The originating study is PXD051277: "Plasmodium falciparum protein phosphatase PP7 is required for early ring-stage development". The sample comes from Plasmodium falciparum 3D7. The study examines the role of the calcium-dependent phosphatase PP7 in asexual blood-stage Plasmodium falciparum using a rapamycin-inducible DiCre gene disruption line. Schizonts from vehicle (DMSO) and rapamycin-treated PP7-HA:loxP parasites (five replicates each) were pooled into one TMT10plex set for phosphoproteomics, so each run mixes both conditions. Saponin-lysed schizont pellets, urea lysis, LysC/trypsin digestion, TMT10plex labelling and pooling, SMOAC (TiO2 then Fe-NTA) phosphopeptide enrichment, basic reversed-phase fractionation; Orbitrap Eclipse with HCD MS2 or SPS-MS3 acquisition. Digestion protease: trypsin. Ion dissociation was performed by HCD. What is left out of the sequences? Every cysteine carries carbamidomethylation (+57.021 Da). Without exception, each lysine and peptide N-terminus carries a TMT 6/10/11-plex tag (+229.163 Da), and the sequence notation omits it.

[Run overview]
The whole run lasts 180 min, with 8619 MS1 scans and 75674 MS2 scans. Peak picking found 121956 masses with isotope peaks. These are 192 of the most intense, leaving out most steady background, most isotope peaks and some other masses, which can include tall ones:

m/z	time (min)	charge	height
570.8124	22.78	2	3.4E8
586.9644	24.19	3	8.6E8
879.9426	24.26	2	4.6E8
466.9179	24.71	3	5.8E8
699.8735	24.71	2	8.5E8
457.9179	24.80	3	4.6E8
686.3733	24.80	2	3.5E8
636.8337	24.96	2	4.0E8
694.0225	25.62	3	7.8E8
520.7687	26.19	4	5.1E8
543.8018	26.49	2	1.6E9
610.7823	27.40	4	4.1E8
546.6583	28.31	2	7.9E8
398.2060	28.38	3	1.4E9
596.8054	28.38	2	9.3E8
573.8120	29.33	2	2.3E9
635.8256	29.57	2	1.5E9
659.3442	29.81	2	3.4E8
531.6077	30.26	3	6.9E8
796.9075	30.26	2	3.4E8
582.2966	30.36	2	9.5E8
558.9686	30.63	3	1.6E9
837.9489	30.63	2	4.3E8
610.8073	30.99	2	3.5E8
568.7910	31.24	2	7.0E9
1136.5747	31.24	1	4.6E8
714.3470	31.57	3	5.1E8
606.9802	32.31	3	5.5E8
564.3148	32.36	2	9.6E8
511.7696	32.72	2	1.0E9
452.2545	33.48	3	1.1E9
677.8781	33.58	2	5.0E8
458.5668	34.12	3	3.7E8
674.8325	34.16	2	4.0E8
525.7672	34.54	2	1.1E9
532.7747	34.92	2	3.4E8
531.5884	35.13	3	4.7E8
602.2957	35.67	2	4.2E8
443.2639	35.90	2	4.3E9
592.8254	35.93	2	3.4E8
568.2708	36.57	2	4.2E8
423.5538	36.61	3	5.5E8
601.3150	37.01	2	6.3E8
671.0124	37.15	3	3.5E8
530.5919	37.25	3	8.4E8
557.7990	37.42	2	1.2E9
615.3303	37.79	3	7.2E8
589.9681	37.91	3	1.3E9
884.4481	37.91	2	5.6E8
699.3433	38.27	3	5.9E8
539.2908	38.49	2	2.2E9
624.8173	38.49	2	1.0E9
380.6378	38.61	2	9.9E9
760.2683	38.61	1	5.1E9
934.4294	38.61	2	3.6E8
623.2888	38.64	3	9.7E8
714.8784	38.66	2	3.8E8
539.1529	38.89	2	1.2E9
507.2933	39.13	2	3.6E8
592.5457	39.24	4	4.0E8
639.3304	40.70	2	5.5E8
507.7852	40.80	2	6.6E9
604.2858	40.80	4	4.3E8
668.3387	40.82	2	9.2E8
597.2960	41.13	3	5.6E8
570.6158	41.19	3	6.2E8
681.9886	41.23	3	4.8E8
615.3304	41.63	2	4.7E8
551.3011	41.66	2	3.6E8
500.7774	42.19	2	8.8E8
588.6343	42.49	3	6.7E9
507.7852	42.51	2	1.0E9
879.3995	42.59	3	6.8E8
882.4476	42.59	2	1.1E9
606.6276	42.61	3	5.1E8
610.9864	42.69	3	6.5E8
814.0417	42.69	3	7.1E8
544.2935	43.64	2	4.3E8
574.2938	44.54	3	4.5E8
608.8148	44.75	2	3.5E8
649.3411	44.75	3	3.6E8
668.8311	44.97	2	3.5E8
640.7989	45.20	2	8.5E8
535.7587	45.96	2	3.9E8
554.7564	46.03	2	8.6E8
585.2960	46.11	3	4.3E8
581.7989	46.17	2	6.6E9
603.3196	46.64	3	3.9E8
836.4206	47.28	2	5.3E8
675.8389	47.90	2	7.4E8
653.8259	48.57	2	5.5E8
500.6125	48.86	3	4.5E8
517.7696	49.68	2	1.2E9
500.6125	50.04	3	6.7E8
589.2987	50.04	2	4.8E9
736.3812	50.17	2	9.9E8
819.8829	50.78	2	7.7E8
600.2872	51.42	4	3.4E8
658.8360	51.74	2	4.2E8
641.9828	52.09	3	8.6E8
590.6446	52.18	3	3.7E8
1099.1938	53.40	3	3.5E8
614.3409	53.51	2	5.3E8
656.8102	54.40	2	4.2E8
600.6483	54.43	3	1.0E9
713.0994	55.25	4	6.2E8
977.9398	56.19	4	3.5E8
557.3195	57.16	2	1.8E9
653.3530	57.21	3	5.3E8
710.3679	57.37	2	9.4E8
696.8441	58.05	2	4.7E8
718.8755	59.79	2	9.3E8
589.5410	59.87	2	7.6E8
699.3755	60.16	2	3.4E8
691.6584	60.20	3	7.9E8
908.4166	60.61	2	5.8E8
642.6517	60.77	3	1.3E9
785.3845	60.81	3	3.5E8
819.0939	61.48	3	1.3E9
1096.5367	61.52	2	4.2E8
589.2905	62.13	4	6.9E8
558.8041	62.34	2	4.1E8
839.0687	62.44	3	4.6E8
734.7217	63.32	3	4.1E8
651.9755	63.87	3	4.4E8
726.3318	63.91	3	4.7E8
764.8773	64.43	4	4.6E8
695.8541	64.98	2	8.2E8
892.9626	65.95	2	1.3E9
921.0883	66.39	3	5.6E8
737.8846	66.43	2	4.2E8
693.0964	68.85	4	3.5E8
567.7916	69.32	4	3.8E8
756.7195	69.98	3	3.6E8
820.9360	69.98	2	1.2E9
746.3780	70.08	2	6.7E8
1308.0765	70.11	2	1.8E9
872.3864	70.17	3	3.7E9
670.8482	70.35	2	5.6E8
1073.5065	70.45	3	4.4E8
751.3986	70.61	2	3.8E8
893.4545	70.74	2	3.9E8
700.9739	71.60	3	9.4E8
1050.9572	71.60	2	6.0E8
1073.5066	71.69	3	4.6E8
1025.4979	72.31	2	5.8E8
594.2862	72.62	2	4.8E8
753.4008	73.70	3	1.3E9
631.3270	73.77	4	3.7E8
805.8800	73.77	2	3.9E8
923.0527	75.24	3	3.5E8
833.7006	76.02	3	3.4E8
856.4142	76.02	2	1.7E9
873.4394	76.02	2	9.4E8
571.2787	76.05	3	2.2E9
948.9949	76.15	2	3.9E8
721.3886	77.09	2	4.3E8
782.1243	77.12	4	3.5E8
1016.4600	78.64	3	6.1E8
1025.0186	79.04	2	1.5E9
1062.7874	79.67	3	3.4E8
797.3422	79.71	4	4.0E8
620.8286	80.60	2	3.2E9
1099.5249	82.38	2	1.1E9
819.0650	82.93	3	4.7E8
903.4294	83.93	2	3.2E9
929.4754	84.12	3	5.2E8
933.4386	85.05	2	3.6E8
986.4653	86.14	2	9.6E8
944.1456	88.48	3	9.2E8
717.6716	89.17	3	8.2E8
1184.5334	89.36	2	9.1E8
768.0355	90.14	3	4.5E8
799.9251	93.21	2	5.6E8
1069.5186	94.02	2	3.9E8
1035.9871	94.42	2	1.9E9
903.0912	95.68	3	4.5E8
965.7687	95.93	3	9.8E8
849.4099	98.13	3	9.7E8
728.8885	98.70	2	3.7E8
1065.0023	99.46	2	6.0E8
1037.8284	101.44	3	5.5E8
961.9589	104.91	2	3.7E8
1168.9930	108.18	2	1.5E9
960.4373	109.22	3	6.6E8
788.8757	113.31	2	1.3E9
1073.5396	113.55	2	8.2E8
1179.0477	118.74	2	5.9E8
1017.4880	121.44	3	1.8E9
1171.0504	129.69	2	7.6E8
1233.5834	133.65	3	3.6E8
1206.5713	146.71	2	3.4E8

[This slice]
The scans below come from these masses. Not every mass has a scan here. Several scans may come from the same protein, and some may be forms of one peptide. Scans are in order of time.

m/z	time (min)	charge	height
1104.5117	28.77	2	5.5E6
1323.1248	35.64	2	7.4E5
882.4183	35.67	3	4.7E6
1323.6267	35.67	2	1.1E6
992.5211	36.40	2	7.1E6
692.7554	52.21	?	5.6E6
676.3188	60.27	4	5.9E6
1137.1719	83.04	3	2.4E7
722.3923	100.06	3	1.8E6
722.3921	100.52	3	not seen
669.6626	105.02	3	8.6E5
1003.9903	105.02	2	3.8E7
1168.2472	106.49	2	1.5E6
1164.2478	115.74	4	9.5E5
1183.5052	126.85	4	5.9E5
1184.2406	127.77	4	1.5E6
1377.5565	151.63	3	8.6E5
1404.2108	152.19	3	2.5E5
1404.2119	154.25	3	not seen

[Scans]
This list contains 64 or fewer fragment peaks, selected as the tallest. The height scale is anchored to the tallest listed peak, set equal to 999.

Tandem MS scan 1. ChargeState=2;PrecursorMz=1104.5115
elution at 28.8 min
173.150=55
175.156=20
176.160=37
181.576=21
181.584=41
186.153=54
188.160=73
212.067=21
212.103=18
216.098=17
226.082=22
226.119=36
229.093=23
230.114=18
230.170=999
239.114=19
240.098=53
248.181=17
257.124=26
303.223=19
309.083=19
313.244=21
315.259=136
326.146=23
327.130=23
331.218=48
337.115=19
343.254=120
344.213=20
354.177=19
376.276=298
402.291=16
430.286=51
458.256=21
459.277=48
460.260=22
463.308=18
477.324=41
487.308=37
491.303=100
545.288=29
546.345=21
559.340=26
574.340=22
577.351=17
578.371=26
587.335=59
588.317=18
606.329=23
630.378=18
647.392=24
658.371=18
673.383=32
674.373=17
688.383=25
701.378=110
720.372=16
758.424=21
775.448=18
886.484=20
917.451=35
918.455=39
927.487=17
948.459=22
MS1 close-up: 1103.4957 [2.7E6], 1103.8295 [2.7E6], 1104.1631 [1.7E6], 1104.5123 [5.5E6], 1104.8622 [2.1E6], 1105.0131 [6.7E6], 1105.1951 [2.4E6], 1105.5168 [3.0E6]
Proposed sequence: ISGSNNDNNDNNNDDK - 0.99
Source protein: Sodium/hydrogen exchanger (PF3D7_1303500, Q8IET0)
Assigned peaks: 230.170 is whole tag | 376.276 is y1 | 315.259 is a1 | 343.254 is b1 | 491.303 is y2 | 430.286 is b2 | 918.455 is b7 isotope | 487.308 is b3 | 917.451 is b7 | 688.383 is b5 | 606.329 is y3 | 574.340 is b4 | 948.459 is y6 | 546.345 is a4 | 588.317 is y3-H2O | 402.291 is a2 | 720.372 is y4

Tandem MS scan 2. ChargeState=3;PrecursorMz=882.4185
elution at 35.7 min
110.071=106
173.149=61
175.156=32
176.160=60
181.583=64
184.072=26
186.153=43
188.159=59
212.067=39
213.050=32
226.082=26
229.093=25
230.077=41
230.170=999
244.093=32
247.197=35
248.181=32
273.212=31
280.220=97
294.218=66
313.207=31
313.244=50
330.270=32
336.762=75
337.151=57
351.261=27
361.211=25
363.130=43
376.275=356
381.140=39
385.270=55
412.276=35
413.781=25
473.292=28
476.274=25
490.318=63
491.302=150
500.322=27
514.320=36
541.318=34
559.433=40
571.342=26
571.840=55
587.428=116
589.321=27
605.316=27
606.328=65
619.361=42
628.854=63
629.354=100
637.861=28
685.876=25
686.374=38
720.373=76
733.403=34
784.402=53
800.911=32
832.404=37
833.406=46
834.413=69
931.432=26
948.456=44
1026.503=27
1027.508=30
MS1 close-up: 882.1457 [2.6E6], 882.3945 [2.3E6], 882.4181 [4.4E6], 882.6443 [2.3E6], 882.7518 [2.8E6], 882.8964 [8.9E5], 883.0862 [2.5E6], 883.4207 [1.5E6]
Relative to scan 1, this peptide measures about 437.23 Da heavier. Shared peaks include that scan's y1, y2, y3, y4 and y6.
Proposed sequence: KIS[+79.9663]GSNNDNNDNNNDDK - 0.98
Source protein: Sodium/hydrogen exchanger (PF3D7_1303500, Q8IET0)
Assigned peaks: 230.170 is whole tag | 376.275 is y1 | 491.302 is y2 | 587.428 is b1 | 720.373 is y4 | 834.413 is y5 | 294.218 is b1^2 | 606.328 is y3 | 628.854 is b8-H3PO4^2 | 385.270 is b3-H3PO4^2 | 948.456 is y6 | 559.433 is a1 | 686.374 is b9-H3PO4^2 isotope | 514.320 is b6-H3PO4^2 | 473.292 is y2-H2O | 571.342 is b7-H3PO4^2 | 931.432 is y6-NH3 | 685.876 is b9-H3PO4^2 | 413.781 is b4-H3PO4^2

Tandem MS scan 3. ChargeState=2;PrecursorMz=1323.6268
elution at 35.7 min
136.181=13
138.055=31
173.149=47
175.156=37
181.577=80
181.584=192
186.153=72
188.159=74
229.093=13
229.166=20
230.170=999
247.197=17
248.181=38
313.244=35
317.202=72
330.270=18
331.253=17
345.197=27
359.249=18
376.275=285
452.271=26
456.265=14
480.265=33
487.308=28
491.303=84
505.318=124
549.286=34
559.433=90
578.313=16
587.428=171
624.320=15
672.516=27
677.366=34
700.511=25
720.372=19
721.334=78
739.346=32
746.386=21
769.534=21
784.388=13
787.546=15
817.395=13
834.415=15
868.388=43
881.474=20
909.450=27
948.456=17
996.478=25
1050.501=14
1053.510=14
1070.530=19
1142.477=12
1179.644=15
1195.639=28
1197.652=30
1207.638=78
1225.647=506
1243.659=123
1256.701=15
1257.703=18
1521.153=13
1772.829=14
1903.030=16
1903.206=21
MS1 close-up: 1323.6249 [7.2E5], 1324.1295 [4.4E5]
Proposed sequence: KISGS[+79.9663]NNDNNDNNNDDK isolated at M+1 - 0.85 or KIS[+79.9663]GSNNDNNDNNNDDK isolated at M+1 - 0.10
The peaks do not settle the modification site.
Source protein: Sodium/hydrogen exchanger (PF3D7_1303500, Q8IET0)
Assigned peaks, assuming the first: 230.170 is whole tag | 376.275 is y1 | 587.428 is b1 | 559.433 is a1 | 491.303 is y2 | 672.516 is a2 | 700.511 is b2 | 769.534 is b3-H2O | 720.372 is y4 | 1257.703 is b8-H3PO4 isotope | 359.249 is y1-NH3 | 948.456 is y6 | 787.546 is b3 | 1256.701 is b8-H3PO4 | 834.415 is y5 | 817.395 is y5-NH3

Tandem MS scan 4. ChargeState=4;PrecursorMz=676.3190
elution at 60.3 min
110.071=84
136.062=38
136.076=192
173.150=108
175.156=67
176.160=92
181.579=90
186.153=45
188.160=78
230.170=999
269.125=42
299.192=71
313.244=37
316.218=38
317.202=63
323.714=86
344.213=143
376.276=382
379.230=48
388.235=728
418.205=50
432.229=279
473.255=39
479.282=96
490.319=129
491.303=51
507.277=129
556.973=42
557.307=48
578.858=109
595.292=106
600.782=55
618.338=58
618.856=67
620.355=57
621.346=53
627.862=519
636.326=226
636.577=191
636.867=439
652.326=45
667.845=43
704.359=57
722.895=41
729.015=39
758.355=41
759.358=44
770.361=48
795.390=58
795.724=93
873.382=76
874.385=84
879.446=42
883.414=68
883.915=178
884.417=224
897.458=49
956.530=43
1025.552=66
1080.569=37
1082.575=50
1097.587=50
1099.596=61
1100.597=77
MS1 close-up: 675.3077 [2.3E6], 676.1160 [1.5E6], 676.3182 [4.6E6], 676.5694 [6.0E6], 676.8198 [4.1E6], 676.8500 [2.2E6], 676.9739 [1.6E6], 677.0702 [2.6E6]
Proposed sequence: SDYYDS[+79.9663]REM[+15.9949]LNLDERNK - 0.99
Source protein: Sodium/hydrogen exchanger (PF3D7_1303500, Q8IET0)
Assigned peaks: 230.170 is whole tag | 388.235 is y4^2 | 376.276 is y1 | 432.229 is b2 | 136.076 is imm(Y) | 490.319 is y2 | 595.292 is b3 | 323.714 is y3^2 | 874.385 is b5 isotope | 1100.597 is y7-NH3 | 873.382 is b5 | 317.202 is b1 | 1099.596 is y7-H2O | 379.230 is y4-H2O^2 | 758.355 is b4

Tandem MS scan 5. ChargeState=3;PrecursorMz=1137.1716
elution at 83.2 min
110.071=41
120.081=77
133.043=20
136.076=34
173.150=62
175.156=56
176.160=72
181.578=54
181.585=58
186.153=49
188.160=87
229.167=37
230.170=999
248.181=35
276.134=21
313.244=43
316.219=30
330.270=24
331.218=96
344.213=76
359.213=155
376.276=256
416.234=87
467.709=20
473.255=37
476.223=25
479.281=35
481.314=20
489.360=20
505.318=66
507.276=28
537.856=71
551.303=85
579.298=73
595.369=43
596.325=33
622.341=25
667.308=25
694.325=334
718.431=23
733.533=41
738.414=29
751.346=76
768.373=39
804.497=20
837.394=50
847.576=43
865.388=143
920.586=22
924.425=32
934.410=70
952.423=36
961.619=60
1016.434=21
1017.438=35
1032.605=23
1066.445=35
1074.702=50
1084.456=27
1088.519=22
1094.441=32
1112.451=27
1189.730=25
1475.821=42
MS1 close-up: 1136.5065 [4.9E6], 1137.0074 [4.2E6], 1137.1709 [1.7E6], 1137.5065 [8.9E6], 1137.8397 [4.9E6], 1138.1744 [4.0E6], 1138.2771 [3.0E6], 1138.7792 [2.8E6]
Proposed sequence: EGYDGNSCFS[+79.9663]S[+79.9663]NNIGNDDINNKK - 0.95
Source protein: Sodium/hydrogen exchanger (PF3D7_1303500, Q8IET0)
Assigned peaks: 230.170 is whole tag | 694.325 is b4 | 376.276 is y1 | 359.213 is b1 | 865.388 is b6 | 331.218 is a1 | 416.234 is b2 | 551.303 is a3 | 120.081 is imm(F) | 751.346 is b5 | 579.298 is b3 | 537.856 is y5^2 | 934.410 is b7-H2O | 961.619 is y4 | 837.394 is a6 | 1074.702 is y5 | 595.369 is y6^2 | 847.576 is y3 | 1475.821 is y9 | 733.533 is y2 | 952.423 is b7 | 136.076 is imm(Y) | 1094.441 is b8-H2O | 924.425 is a7 | 738.414 is y9^2 | 1112.451 is b8 | 1084.456 is a8 | 1189.730 is y6 | 133.043 is imm(C(cam)) | 481.314 is y4^2

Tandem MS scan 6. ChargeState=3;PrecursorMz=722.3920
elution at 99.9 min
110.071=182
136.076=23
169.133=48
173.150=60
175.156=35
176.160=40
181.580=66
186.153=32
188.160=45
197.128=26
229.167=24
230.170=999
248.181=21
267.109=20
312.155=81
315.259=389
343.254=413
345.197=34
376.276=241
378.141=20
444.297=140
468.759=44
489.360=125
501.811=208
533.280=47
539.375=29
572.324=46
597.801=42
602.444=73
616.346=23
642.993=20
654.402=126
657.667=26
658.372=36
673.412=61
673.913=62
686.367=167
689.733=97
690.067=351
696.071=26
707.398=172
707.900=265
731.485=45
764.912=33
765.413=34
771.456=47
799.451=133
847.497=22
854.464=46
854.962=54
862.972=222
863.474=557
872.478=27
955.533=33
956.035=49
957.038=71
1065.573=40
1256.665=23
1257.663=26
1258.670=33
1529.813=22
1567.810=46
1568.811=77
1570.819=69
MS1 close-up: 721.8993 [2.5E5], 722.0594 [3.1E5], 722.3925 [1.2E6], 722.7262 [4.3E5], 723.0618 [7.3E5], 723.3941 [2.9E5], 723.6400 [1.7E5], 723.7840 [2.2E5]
Proposed sequence: IPVDIS[+79.9663]NDDREIIK - 0.99
Source protein: Sodium/hydrogen exchanger (PF3D7_1303500, Q8IET0)
Assigned peaks: 230.170 is whole tag | 343.254 is b1 | 315.259 is a1 | 707.900 is y10-H3PO4^2 isotope | 376.276 is y1 | 862.972 is y13-H3PO4^2 | 501.811 is y6^2 | 707.398 is y10-H3PO4^2 | 444.297 is y5^2 | 654.402 is b4 | 489.360 is y2 | 689.733 is parent-H3PO4^3 | 312.155 is int. PVD | 602.444 is y3 | 731.485 is y4 | 1065.573 is b8-H3PO4 | 765.413 is y11-H3PO4^2 isotope | 764.912 is y11-H3PO4^2 | 539.375 is b3 | 616.346 is y8^2

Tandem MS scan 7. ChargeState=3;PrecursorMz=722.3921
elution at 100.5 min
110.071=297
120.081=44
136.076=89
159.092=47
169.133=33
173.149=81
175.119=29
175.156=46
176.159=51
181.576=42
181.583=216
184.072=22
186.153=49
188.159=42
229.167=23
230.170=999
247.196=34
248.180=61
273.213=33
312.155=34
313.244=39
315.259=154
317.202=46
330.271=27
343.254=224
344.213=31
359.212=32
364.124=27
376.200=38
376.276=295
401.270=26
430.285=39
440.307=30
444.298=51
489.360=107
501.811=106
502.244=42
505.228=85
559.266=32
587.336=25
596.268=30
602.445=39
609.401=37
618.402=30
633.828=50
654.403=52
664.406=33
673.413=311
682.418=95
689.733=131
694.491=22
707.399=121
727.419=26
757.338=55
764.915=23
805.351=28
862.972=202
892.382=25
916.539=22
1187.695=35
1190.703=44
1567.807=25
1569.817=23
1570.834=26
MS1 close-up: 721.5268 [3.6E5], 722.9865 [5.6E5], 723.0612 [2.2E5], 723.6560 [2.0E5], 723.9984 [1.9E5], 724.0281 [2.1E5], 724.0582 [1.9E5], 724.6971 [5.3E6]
Same precursor as scan 6. The peaks in common include that scan's b1, b4, y1, y2, y3, y5^2 and y6^2.
Proposed sequence: IPVDIS[+79.9663]NDDREIIK - 0.99
Source protein: Sodium/hydrogen exchanger (PF3D7_1303500, Q8IET0)
Assigned peaks: 230.170 is whole tag | 376.276 is y1 | 343.254 is b1 | 862.972 is y13-H3PO4^2 | 315.259 is a1 | 689.733 is parent-H3PO4^3 | 707.399 is y10-H3PO4^2 | 489.360 is y2 | 501.811 is y6^2 | 654.403 is b4 | 444.298 is y5^2 | 602.445 is y3 | 312.155 is int. PVD | 440.307 is b2 | 764.915 is y11-H3PO4^2

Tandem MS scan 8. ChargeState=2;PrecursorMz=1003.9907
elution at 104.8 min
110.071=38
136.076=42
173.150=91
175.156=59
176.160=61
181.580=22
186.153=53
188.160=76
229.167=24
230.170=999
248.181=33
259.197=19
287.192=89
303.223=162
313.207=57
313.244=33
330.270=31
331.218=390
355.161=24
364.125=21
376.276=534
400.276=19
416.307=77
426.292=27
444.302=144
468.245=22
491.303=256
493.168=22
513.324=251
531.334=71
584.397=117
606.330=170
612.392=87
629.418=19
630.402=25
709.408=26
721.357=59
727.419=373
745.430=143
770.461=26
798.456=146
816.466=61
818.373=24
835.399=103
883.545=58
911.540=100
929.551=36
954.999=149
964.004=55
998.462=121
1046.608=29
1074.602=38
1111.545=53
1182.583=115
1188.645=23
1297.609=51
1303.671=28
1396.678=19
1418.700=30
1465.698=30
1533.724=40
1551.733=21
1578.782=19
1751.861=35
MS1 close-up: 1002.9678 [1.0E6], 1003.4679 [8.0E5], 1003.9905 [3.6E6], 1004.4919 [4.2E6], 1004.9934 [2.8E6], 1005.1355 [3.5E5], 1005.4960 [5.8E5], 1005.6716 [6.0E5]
Proposed sequence: TIS[+79.9663]VDALYNDDDK - 0.99
Source protein: Sodium/hydrogen exchanger (PF3D7_1303500, Q8IET0)
Assigned peaks: 230.170 is whole tag | 376.276 is y1 | 331.218 is b1 | 727.419 is b5-H3PO4 | 491.303 is y2 | 513.324 is b3-H3PO4 | 606.330 is y3 | 303.223 is a1 | 954.999 is parent-H3PO4^2 | 798.456 is b6-H3PO4 | 444.302 is b2 | 998.462 is y6 | 1182.583 is y8 | 835.399 is y5 | 911.540 is b7-H3PO4 | 612.392 is b4-H3PO4 | 416.307 is a2 | 721.357 is y4 | 1111.545 is y7 | 1297.609 is y9 | 136.076 is imm(Y) | 1533.724 is b12-H3PO4 | 1074.602 is b8-H3PO4 | 1465.698 is y11-H3PO4 | 1418.700 is b11-H3PO4 | 1303.671 is b10-H3PO4 | 426.292 is b2-H2O | 818.373 is y5-NH3 | 1188.645 is b9-H3PO4 | 1396.678 is y10 | 1578.782 is y12-H3PO4

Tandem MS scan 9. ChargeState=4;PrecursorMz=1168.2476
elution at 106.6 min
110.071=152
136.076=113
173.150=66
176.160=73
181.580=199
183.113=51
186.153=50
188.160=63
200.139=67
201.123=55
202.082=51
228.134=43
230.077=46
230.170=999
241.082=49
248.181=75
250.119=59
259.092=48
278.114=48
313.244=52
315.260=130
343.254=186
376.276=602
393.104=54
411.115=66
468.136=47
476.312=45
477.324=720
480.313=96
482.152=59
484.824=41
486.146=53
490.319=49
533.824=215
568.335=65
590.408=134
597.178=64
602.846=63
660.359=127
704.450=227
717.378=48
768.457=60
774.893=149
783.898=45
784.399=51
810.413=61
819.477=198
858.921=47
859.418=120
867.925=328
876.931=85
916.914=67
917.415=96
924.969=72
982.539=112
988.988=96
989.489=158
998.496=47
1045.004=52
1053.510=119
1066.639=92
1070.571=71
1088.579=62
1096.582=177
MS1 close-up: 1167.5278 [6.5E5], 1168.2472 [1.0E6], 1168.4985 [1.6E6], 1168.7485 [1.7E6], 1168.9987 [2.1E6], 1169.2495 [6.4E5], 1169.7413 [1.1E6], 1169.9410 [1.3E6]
Proposed sequence: IHNKDS[+79.9663]SDNDADIEEVEGES[+79.9663]DDM[+15.9949]S[+79.9663]NINYDNITK - 0.55 or IHNKDSS[+79.9663]DNDADIEEVEGES[+79.9663]DDM[+15.9949]S[+79.9663]NINYDNITK - 0.15 or IHNKDS[+79.9663]S[+79.9663]DNDADIEEVEGES[+79.9663]DDM[+15.9949]SNINYDNITK - 0.10 or IHNKDS[+79.9663]S[+79.9663]DNDADIEEVEGESDDM[+15.9949]S[+79.9663]NINYDNITK - 0.05
The peaks do not settle the modification site.
Source protein: Sodium/hydrogen exchanger (PF3D7_1303500, Q8IET0)
Assigned peaks, assuming the first: 230.170 is whole tag | 477.324 is y2 | 376.276 is y1 | 704.450 is y4 | 533.824 is b5^2 | 819.477 is y5 | 343.254 is b1 | 1096.582 is y7 | 110.071 is imm(H) | 590.408 is y3 | 315.260 is a1 | 136.076 is imm(Y) | 982.539 is y6 | 917.415 is b12-H2O^2 isotope | 480.313 is b2 | 1066.639 is b5 | 876.931 is b12-H3PO4^2 | 916.914 is b12-H2O^2 | 200.139 is int. NI-CO | 568.335 is b6-H3PO4^2 | 250.119 is int. NY-CO | 784.399 is b10-H3PO4^2 isotope | 202.082 is int. DN-CO | 241.082 is int. EE-H2O | 259.092 is int. EE | 278.114 is int. NY | 230.077 is int. DN | 783.898 is b10-H3PO4^2 | 476.312 is b4^2 | 228.134 is int. NI

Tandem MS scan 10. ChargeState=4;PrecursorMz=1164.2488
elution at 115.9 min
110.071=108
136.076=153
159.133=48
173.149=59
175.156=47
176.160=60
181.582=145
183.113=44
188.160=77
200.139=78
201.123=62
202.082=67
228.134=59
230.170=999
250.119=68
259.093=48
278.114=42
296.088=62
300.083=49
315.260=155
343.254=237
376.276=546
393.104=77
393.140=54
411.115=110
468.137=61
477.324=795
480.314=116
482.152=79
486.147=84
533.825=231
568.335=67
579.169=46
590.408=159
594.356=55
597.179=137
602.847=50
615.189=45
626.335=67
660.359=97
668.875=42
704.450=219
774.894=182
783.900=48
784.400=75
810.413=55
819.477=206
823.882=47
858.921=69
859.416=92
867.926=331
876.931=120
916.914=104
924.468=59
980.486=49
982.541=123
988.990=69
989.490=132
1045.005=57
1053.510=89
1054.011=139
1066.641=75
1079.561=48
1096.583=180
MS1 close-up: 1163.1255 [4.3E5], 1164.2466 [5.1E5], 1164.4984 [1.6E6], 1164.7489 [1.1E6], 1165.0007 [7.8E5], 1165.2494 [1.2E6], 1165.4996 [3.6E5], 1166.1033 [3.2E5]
Proposed sequence: IHNKDS[+79.9663]S[+79.9663]DNDADIEEVEGES[+79.9663]DDMSNINYDNITK - 0.35 or IHNKDS[+79.9663]S[+79.9663]DNDADIEEVEGESDDMS[+79.9663]NINYDNITK - 0.25 or IHNKDS[+79.9663]SDNDADIEEVEGES[+79.9663]DDMS[+79.9663]NINYDNITK - 0.20 or IHNKDSS[+79.9663]DNDADIEEVEGES[+79.9663]DDMS[+79.9663]NINYDNITK - 0.05 or something else - 0.15
The peaks do not settle the modification site.
Source protein: Sodium/hydrogen exchanger (PF3D7_1303500, Q8IET0)
Assigned peaks, assuming the first: 230.170 is whole tag | 477.324 is y2 | 376.276 is y1 | 343.254 is b1 | 533.825 is b5^2 | 704.450 is y4 | 819.477 is y5 | 1096.583 is y7 | 590.408 is y3 | 315.260 is a1 | 136.076 is imm(Y) | 982.541 is y6 | 480.314 is b2 | 110.071 is imm(H) | 916.914 is b12-H3PO4^2 | 200.139 is int. NI-CO | 1066.641 is b5 | 250.119 is int. NY-CO | 202.082 is int. SN | 568.335 is b6-H3PO4^2 | 228.134 is int. NI | 594.356 is b3 | 393.140 is int. NYD | 1079.561 is y7-NH3 | 259.093 is int. EE | 823.882 is b10-H3PO4^2 | 278.114 is int. NY

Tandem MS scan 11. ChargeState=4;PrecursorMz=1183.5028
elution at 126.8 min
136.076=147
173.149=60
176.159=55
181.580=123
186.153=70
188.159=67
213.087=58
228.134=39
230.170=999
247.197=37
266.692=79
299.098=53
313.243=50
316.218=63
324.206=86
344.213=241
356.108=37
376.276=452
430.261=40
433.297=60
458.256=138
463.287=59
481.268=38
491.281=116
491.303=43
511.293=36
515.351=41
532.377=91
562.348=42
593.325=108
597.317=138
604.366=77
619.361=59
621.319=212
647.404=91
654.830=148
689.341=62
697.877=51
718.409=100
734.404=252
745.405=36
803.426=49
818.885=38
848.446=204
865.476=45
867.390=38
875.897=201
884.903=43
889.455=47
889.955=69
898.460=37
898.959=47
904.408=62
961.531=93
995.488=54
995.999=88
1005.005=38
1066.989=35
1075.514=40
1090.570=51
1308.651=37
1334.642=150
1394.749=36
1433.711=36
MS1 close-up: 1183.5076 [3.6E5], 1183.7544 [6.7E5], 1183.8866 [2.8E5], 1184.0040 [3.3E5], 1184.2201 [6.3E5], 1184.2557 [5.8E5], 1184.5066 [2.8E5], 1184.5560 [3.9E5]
Proposed sequence: NFLNFRGDDS[+79.9663]EEDGPIDNS[+79.9663]NPDSS[+79.9663]EEEEFKQDK - 0.45 or NFLNFRGDDS[+79.9663]EEDGPIDNS[+79.9663]NPDS[+79.9663]SEEEEFKQDK - 0.40 or NFLNFRGDDS[+79.9663]EEDGPIDNSNPDS[+79.9663]S[+79.9663]EEEEFKQDK - 0.10
The peaks do not settle the modification site.
Source protein: Sodium/hydrogen exchanger (PF3D7_1303500, Q8IET0)
Assigned peaks, assuming the first: 230.170 is whole tag | 376.276 is y1 | 344.213 is b1 | 848.446 is b5-NH3 | 875.897 is b13-H3PO4^2 | 654.830 is b9^2 | 597.317 is b8^2 | 491.281 is b2 | 718.409 is b4 | 604.366 is b3 | 316.218 is a1 | 904.408 is b14-H3PO4^2 | 689.341 is b10-H3PO4^2 | 463.287 is a2 | 619.361 is y3 | 898.959 is y11-H3PO4^2 isotope | 865.476 is b5 | 491.303 is y2 | 562.348 is y5^2 | 898.460 is y11-H3PO4^2 | 1308.651 is b9 | 511.293 is b6^2 | 1066.989 is b17-H3PO4^2

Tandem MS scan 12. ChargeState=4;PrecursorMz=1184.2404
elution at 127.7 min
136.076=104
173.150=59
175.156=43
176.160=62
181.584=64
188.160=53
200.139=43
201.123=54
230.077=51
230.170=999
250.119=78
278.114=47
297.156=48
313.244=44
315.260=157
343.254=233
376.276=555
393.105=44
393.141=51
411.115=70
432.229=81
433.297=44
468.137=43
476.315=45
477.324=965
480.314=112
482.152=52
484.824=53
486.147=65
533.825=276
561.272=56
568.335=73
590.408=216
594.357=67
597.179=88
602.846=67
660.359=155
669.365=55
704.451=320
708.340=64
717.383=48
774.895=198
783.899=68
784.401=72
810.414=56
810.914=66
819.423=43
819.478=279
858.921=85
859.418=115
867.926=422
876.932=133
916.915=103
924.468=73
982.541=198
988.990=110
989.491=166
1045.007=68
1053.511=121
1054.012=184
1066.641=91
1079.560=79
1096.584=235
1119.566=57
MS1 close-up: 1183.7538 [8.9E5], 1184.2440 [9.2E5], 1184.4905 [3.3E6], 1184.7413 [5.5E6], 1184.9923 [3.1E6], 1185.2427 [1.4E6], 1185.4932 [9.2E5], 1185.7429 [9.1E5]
Proposed sequence: no peptide assigned

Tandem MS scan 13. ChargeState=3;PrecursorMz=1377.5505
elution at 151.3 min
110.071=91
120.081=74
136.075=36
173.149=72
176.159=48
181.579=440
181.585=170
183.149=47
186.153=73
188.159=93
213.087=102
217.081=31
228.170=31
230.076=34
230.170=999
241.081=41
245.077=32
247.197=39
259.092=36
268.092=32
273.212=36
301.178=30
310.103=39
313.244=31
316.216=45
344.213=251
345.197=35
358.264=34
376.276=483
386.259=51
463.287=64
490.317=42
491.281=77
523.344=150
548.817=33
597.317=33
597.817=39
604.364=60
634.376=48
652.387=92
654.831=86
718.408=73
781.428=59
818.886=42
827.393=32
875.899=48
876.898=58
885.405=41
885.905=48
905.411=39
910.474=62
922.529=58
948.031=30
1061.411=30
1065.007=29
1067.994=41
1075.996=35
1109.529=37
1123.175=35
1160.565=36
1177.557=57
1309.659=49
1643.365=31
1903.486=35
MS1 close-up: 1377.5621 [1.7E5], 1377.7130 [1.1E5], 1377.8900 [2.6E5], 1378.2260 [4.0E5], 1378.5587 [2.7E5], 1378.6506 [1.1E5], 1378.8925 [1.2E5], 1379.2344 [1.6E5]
Proposed sequence: NFLNFRGDDSEEDGPIDNS[+79.9663]NPDS[+79.9663]S[+79.9663]EEEEFK - 0.60 or NFLNFRGDDS[+79.9663]EEDGPIDNS[+79.9663]NPDS[+79.9663]SEEEEFK - 0.05 or NFLNFRGDDS[+79.9663]EEDGPIDNSNPDS[+79.9663]S[+79.9663]EEEEFK - 0.05 or NFLNFRGDDS[+79.9663]EEDGPIDNS[+79.9663]NPDSS[+79.9663]EEEEFK - 0.05 or something else - 0.25
The peaks do not settle the modification site.
Source protein: Sodium/hydrogen exchanger (PF3D7_1303500, Q8IET0), if the peptide is right
Assigned peaks, assuming the first: 230.170 is whole tag | 376.276 is y1 | 344.213 is b1 | 523.344 is y2 | 652.387 is y3 | 654.831 is b9^2 | 491.281 is b2 | 120.081 is imm(F) | 718.408 is b4 | 463.287 is a2 | 910.474 is y5 | 604.364 is b3 | 781.428 is y4 | 634.376 is y3-H2O | 875.899 is b13-H2O^2 | 316.216 is a1 | 597.817 is b8^2 isotope | 1075.996 is b17^2 | 358.264 is y1-H2O | 597.317 is b8^2 | 827.393 is b12^2

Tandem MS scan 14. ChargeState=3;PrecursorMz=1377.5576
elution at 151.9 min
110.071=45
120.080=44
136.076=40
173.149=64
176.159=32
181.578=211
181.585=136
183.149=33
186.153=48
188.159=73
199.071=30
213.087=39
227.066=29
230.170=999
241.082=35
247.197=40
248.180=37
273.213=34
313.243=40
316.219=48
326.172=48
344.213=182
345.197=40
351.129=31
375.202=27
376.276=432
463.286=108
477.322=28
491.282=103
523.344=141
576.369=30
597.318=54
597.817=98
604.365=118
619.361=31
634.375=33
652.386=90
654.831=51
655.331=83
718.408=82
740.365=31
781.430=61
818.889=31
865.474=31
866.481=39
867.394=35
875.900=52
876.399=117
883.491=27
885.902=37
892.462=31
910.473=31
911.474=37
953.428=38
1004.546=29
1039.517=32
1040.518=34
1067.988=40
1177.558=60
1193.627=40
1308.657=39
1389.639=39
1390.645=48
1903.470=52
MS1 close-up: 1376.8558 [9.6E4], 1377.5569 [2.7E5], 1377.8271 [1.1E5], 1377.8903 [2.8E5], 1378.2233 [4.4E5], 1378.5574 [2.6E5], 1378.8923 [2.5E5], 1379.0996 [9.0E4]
Proposed sequence: NFLNFRGDDS[+79.9663]EEDGPIDNSNPDS[+79.9663]S[+79.9663]EEEEFK - 0.30 or NFLNFRGDDS[+79.9663]EEDGPIDNS[+79.9663]NPDS[+79.9663]SEEEEFK - 0.30 or NFLNFRGDDS[+79.9663]EEDGPIDNS[+79.9663]NPDSS[+79.9663]EEEEFK - 0.25 or something else - 0.15
The peaks do not settle the modification site.
Source protein: Sodium/hydrogen exchanger (PF3D7_1303500, Q8IET0)
Assigned peaks, assuming the first: 230.170 is whole tag | 376.276 is y1 | 344.213 is b1 | 523.344 is y2 | 604.365 is b3 | 463.286 is a2 | 491.282 is b2 | 652.386 is y3 | 718.408 is b4 | 781.430 is y4 | 597.318 is b8^2 | 875.900 is b13-H3PO4^2 | 654.831 is b9^2 | 316.219 is a1 | 326.172 is int. PID | 120.080 is imm(F) | 1193.627 is b8 | 1308.657 is b9 | 1040.518 is y6 isotope | 634.375 is y3-H2O | 1039.517 is y6 | 865.474 is b5 | 892.462 is y5-H2O | 910.473 is y5 | 576.369 is a3 | 1004.546 is b6-NH3 | 375.202 is int. FLN

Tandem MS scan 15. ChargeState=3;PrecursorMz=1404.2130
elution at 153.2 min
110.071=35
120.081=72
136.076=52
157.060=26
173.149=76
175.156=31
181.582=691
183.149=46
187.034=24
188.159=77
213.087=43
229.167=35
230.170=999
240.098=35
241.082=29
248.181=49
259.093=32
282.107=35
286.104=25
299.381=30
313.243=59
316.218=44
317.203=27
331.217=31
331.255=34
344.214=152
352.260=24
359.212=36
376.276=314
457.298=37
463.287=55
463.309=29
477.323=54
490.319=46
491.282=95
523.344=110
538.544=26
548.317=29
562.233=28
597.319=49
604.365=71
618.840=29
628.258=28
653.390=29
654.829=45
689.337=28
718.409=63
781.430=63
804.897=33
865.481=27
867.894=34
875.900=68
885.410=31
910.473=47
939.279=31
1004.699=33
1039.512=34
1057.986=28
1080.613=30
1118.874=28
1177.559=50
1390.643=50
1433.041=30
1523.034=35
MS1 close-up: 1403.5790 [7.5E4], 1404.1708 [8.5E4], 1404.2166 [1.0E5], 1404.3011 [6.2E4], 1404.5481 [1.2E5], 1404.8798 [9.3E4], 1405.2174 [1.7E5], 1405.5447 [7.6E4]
Proposed sequence: NFLNFRGDDS[+79.9663]EEDGPIDNS[+79.9663]NPDS[+79.9663]S[+79.9663]EEEEFK - 0.85 or something else - 0.15
Source protein: Sodium/hydrogen exchanger (PF3D7_1303500, Q8IET0)
Assigned peaks: 230.170 is whole tag | 376.276 is y1 | 344.214 is b1 | 523.344 is y2 | 491.282 is b2 | 120.081 is imm(F) | 604.365 is b3 | 875.900 is b13-H3PO4^2 | 781.430 is y4 | 718.409 is b4 | 463.287 is a2 | 597.319 is b8^2 | 910.473 is y5 | 654.829 is b9^2 | 316.218 is a1 | 1039.512 is y6 | 689.337 is b10-H3PO4^2 | 865.481 is b5

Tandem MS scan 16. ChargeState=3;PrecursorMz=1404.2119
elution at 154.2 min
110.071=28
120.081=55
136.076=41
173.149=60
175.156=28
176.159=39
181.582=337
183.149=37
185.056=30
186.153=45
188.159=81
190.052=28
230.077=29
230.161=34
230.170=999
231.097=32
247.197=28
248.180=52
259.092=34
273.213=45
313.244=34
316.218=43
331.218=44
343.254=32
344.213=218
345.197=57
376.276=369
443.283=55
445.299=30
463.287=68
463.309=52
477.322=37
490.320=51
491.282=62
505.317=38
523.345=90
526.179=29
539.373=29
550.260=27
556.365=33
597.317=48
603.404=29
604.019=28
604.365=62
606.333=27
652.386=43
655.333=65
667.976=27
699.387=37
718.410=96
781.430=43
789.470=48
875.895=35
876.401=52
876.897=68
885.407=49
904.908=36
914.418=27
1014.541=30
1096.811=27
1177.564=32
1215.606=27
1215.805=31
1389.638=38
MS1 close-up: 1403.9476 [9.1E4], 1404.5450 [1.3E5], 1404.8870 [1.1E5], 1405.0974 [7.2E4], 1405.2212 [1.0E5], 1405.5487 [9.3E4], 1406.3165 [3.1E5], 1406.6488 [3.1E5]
Same precursor as scan 15. Shared peaks include that scan's b1, b2, b3, b4, b8^2, y1, y2 and y4.
Proposed sequence: NFLNFRGDDS[+79.9663]EEDGPIDNS[+79.9663]NPDS[+79.9663]S[+79.9663]EEEEFK - 0.75 or something else - 0.25
Source protein: Sodium/hydrogen exchanger (PF3D7_1303500, Q8IET0), if the peptide is right
Assigned peaks: 230.170 is whole tag | 376.276 is y1 | 344.213 is b1 | 718.410 is b4 | 523.345 is y2 | 876.897 is b13-H3PO4^2 2nd isotope | 463.287 is a2 | 604.365 is b3 | 491.282 is b2 | 120.081 is imm(F) | 876.401 is b13-H3PO4^2 isotope | 597.317 is b8^2 | 781.430 is y4 | 652.386 is y3 | 316.218 is a1 | 875.895 is b13-H3PO4^2

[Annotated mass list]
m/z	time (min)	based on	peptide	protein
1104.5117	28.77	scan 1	ISGSNNDNNDNNNDDK	Sodium/hydrogen exchanger (Q8IET0)
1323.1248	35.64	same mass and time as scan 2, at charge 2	KIS[+79.9663]GSNNDNNDNNNDDK	Sodium/hydrogen exchanger (Q8IET0)
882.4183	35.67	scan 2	KIS[+79.9663]GSNNDNNDNNNDDK	Sodium/hydrogen exchanger (Q8IET0)
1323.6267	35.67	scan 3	KISGS[+79.9663]NNDNNDNNNDDK isolated at M+1 (site uncertain)	Sodium/hydrogen exchanger (Q8IET0)
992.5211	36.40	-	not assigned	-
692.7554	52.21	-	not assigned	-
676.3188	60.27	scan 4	SDYYDS[+79.9663]REM[+15.9949]LNLDERNK	Sodium/hydrogen exchanger (Q8IET0)
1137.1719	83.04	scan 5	EGYDGNSCFS[+79.9663]S[+79.9663]NNIGNDDINNKK	Sodium/hydrogen exchanger (Q8IET0)
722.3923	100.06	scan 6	IPVDIS[+79.9663]NDDREIIK	Sodium/hydrogen exchanger (Q8IET0)
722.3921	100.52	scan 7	IPVDIS[+79.9663]NDDREIIK	Sodium/hydrogen exchanger (Q8IET0)
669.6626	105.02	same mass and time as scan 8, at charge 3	TIS[+79.9663]VDALYNDDDK	Sodium/hydrogen exchanger (Q8IET0)
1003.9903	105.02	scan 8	TIS[+79.9663]VDALYNDDDK	Sodium/hydrogen exchanger (Q8IET0)
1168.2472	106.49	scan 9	IHNKDS[+79.9663]SDNDADIEEVEGES[+79.9663]DDM[+15.9949]S[+79.9663]NINYDNITK (site uncertain)	Sodium/hydrogen exchanger (Q8IET0)
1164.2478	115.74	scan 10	IHNKDS[+79.9663]S[+79.9663]DNDADIEEVEGES[+79.9663]DDMSNINYDNITK (site uncertain)	Sodium/hydrogen exchanger (Q8IET0)
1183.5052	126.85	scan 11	NFLNFRGDDS[+79.9663]EEDGPIDNS[+79.9663]NPDSS[+79.9663]EEEEFKQDK (site uncertain)	Sodium/hydrogen exchanger (Q8IET0)
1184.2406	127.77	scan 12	not assigned	-
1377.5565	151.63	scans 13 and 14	NFLNFRGDDSEEDGPIDNS[+79.9663]NPDS[+79.9663]S[+79.9663]EEEEFK (uncertain)	Sodium/hydrogen exchanger (Q8IET0), if the peptide is right
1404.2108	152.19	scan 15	NFLNFRGDDS[+79.9663]EEDGPIDNS[+79.9663]NPDS[+79.9663]S[+79.9663]EEEEFK	Sodium/hydrogen exchanger (Q8IET0)
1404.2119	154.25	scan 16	NFLNFRGDDS[+79.9663]EEDGPIDNS[+79.9663]NPDS[+79.9663]S[+79.9663]EEEEFK (uncertain)	Sodium/hydrogen exchanger (Q8IET0), if the peptide is right

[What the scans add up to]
- Scans 1, 2, 3, 4, 5, 6, 7, 8, 9, 10, 11, 14 and 15: 9 peptides of Sodium/hydrogen exchanger (PF3D7_1303500, Q8IET0). These scans cover residues 1180-1212, 1231-1263, 1283-1299, 1311-1324, 1335-1347, 1350-1366 and 1549-1571 of its 1920 residues. Scans 13 and 16 may belong here too.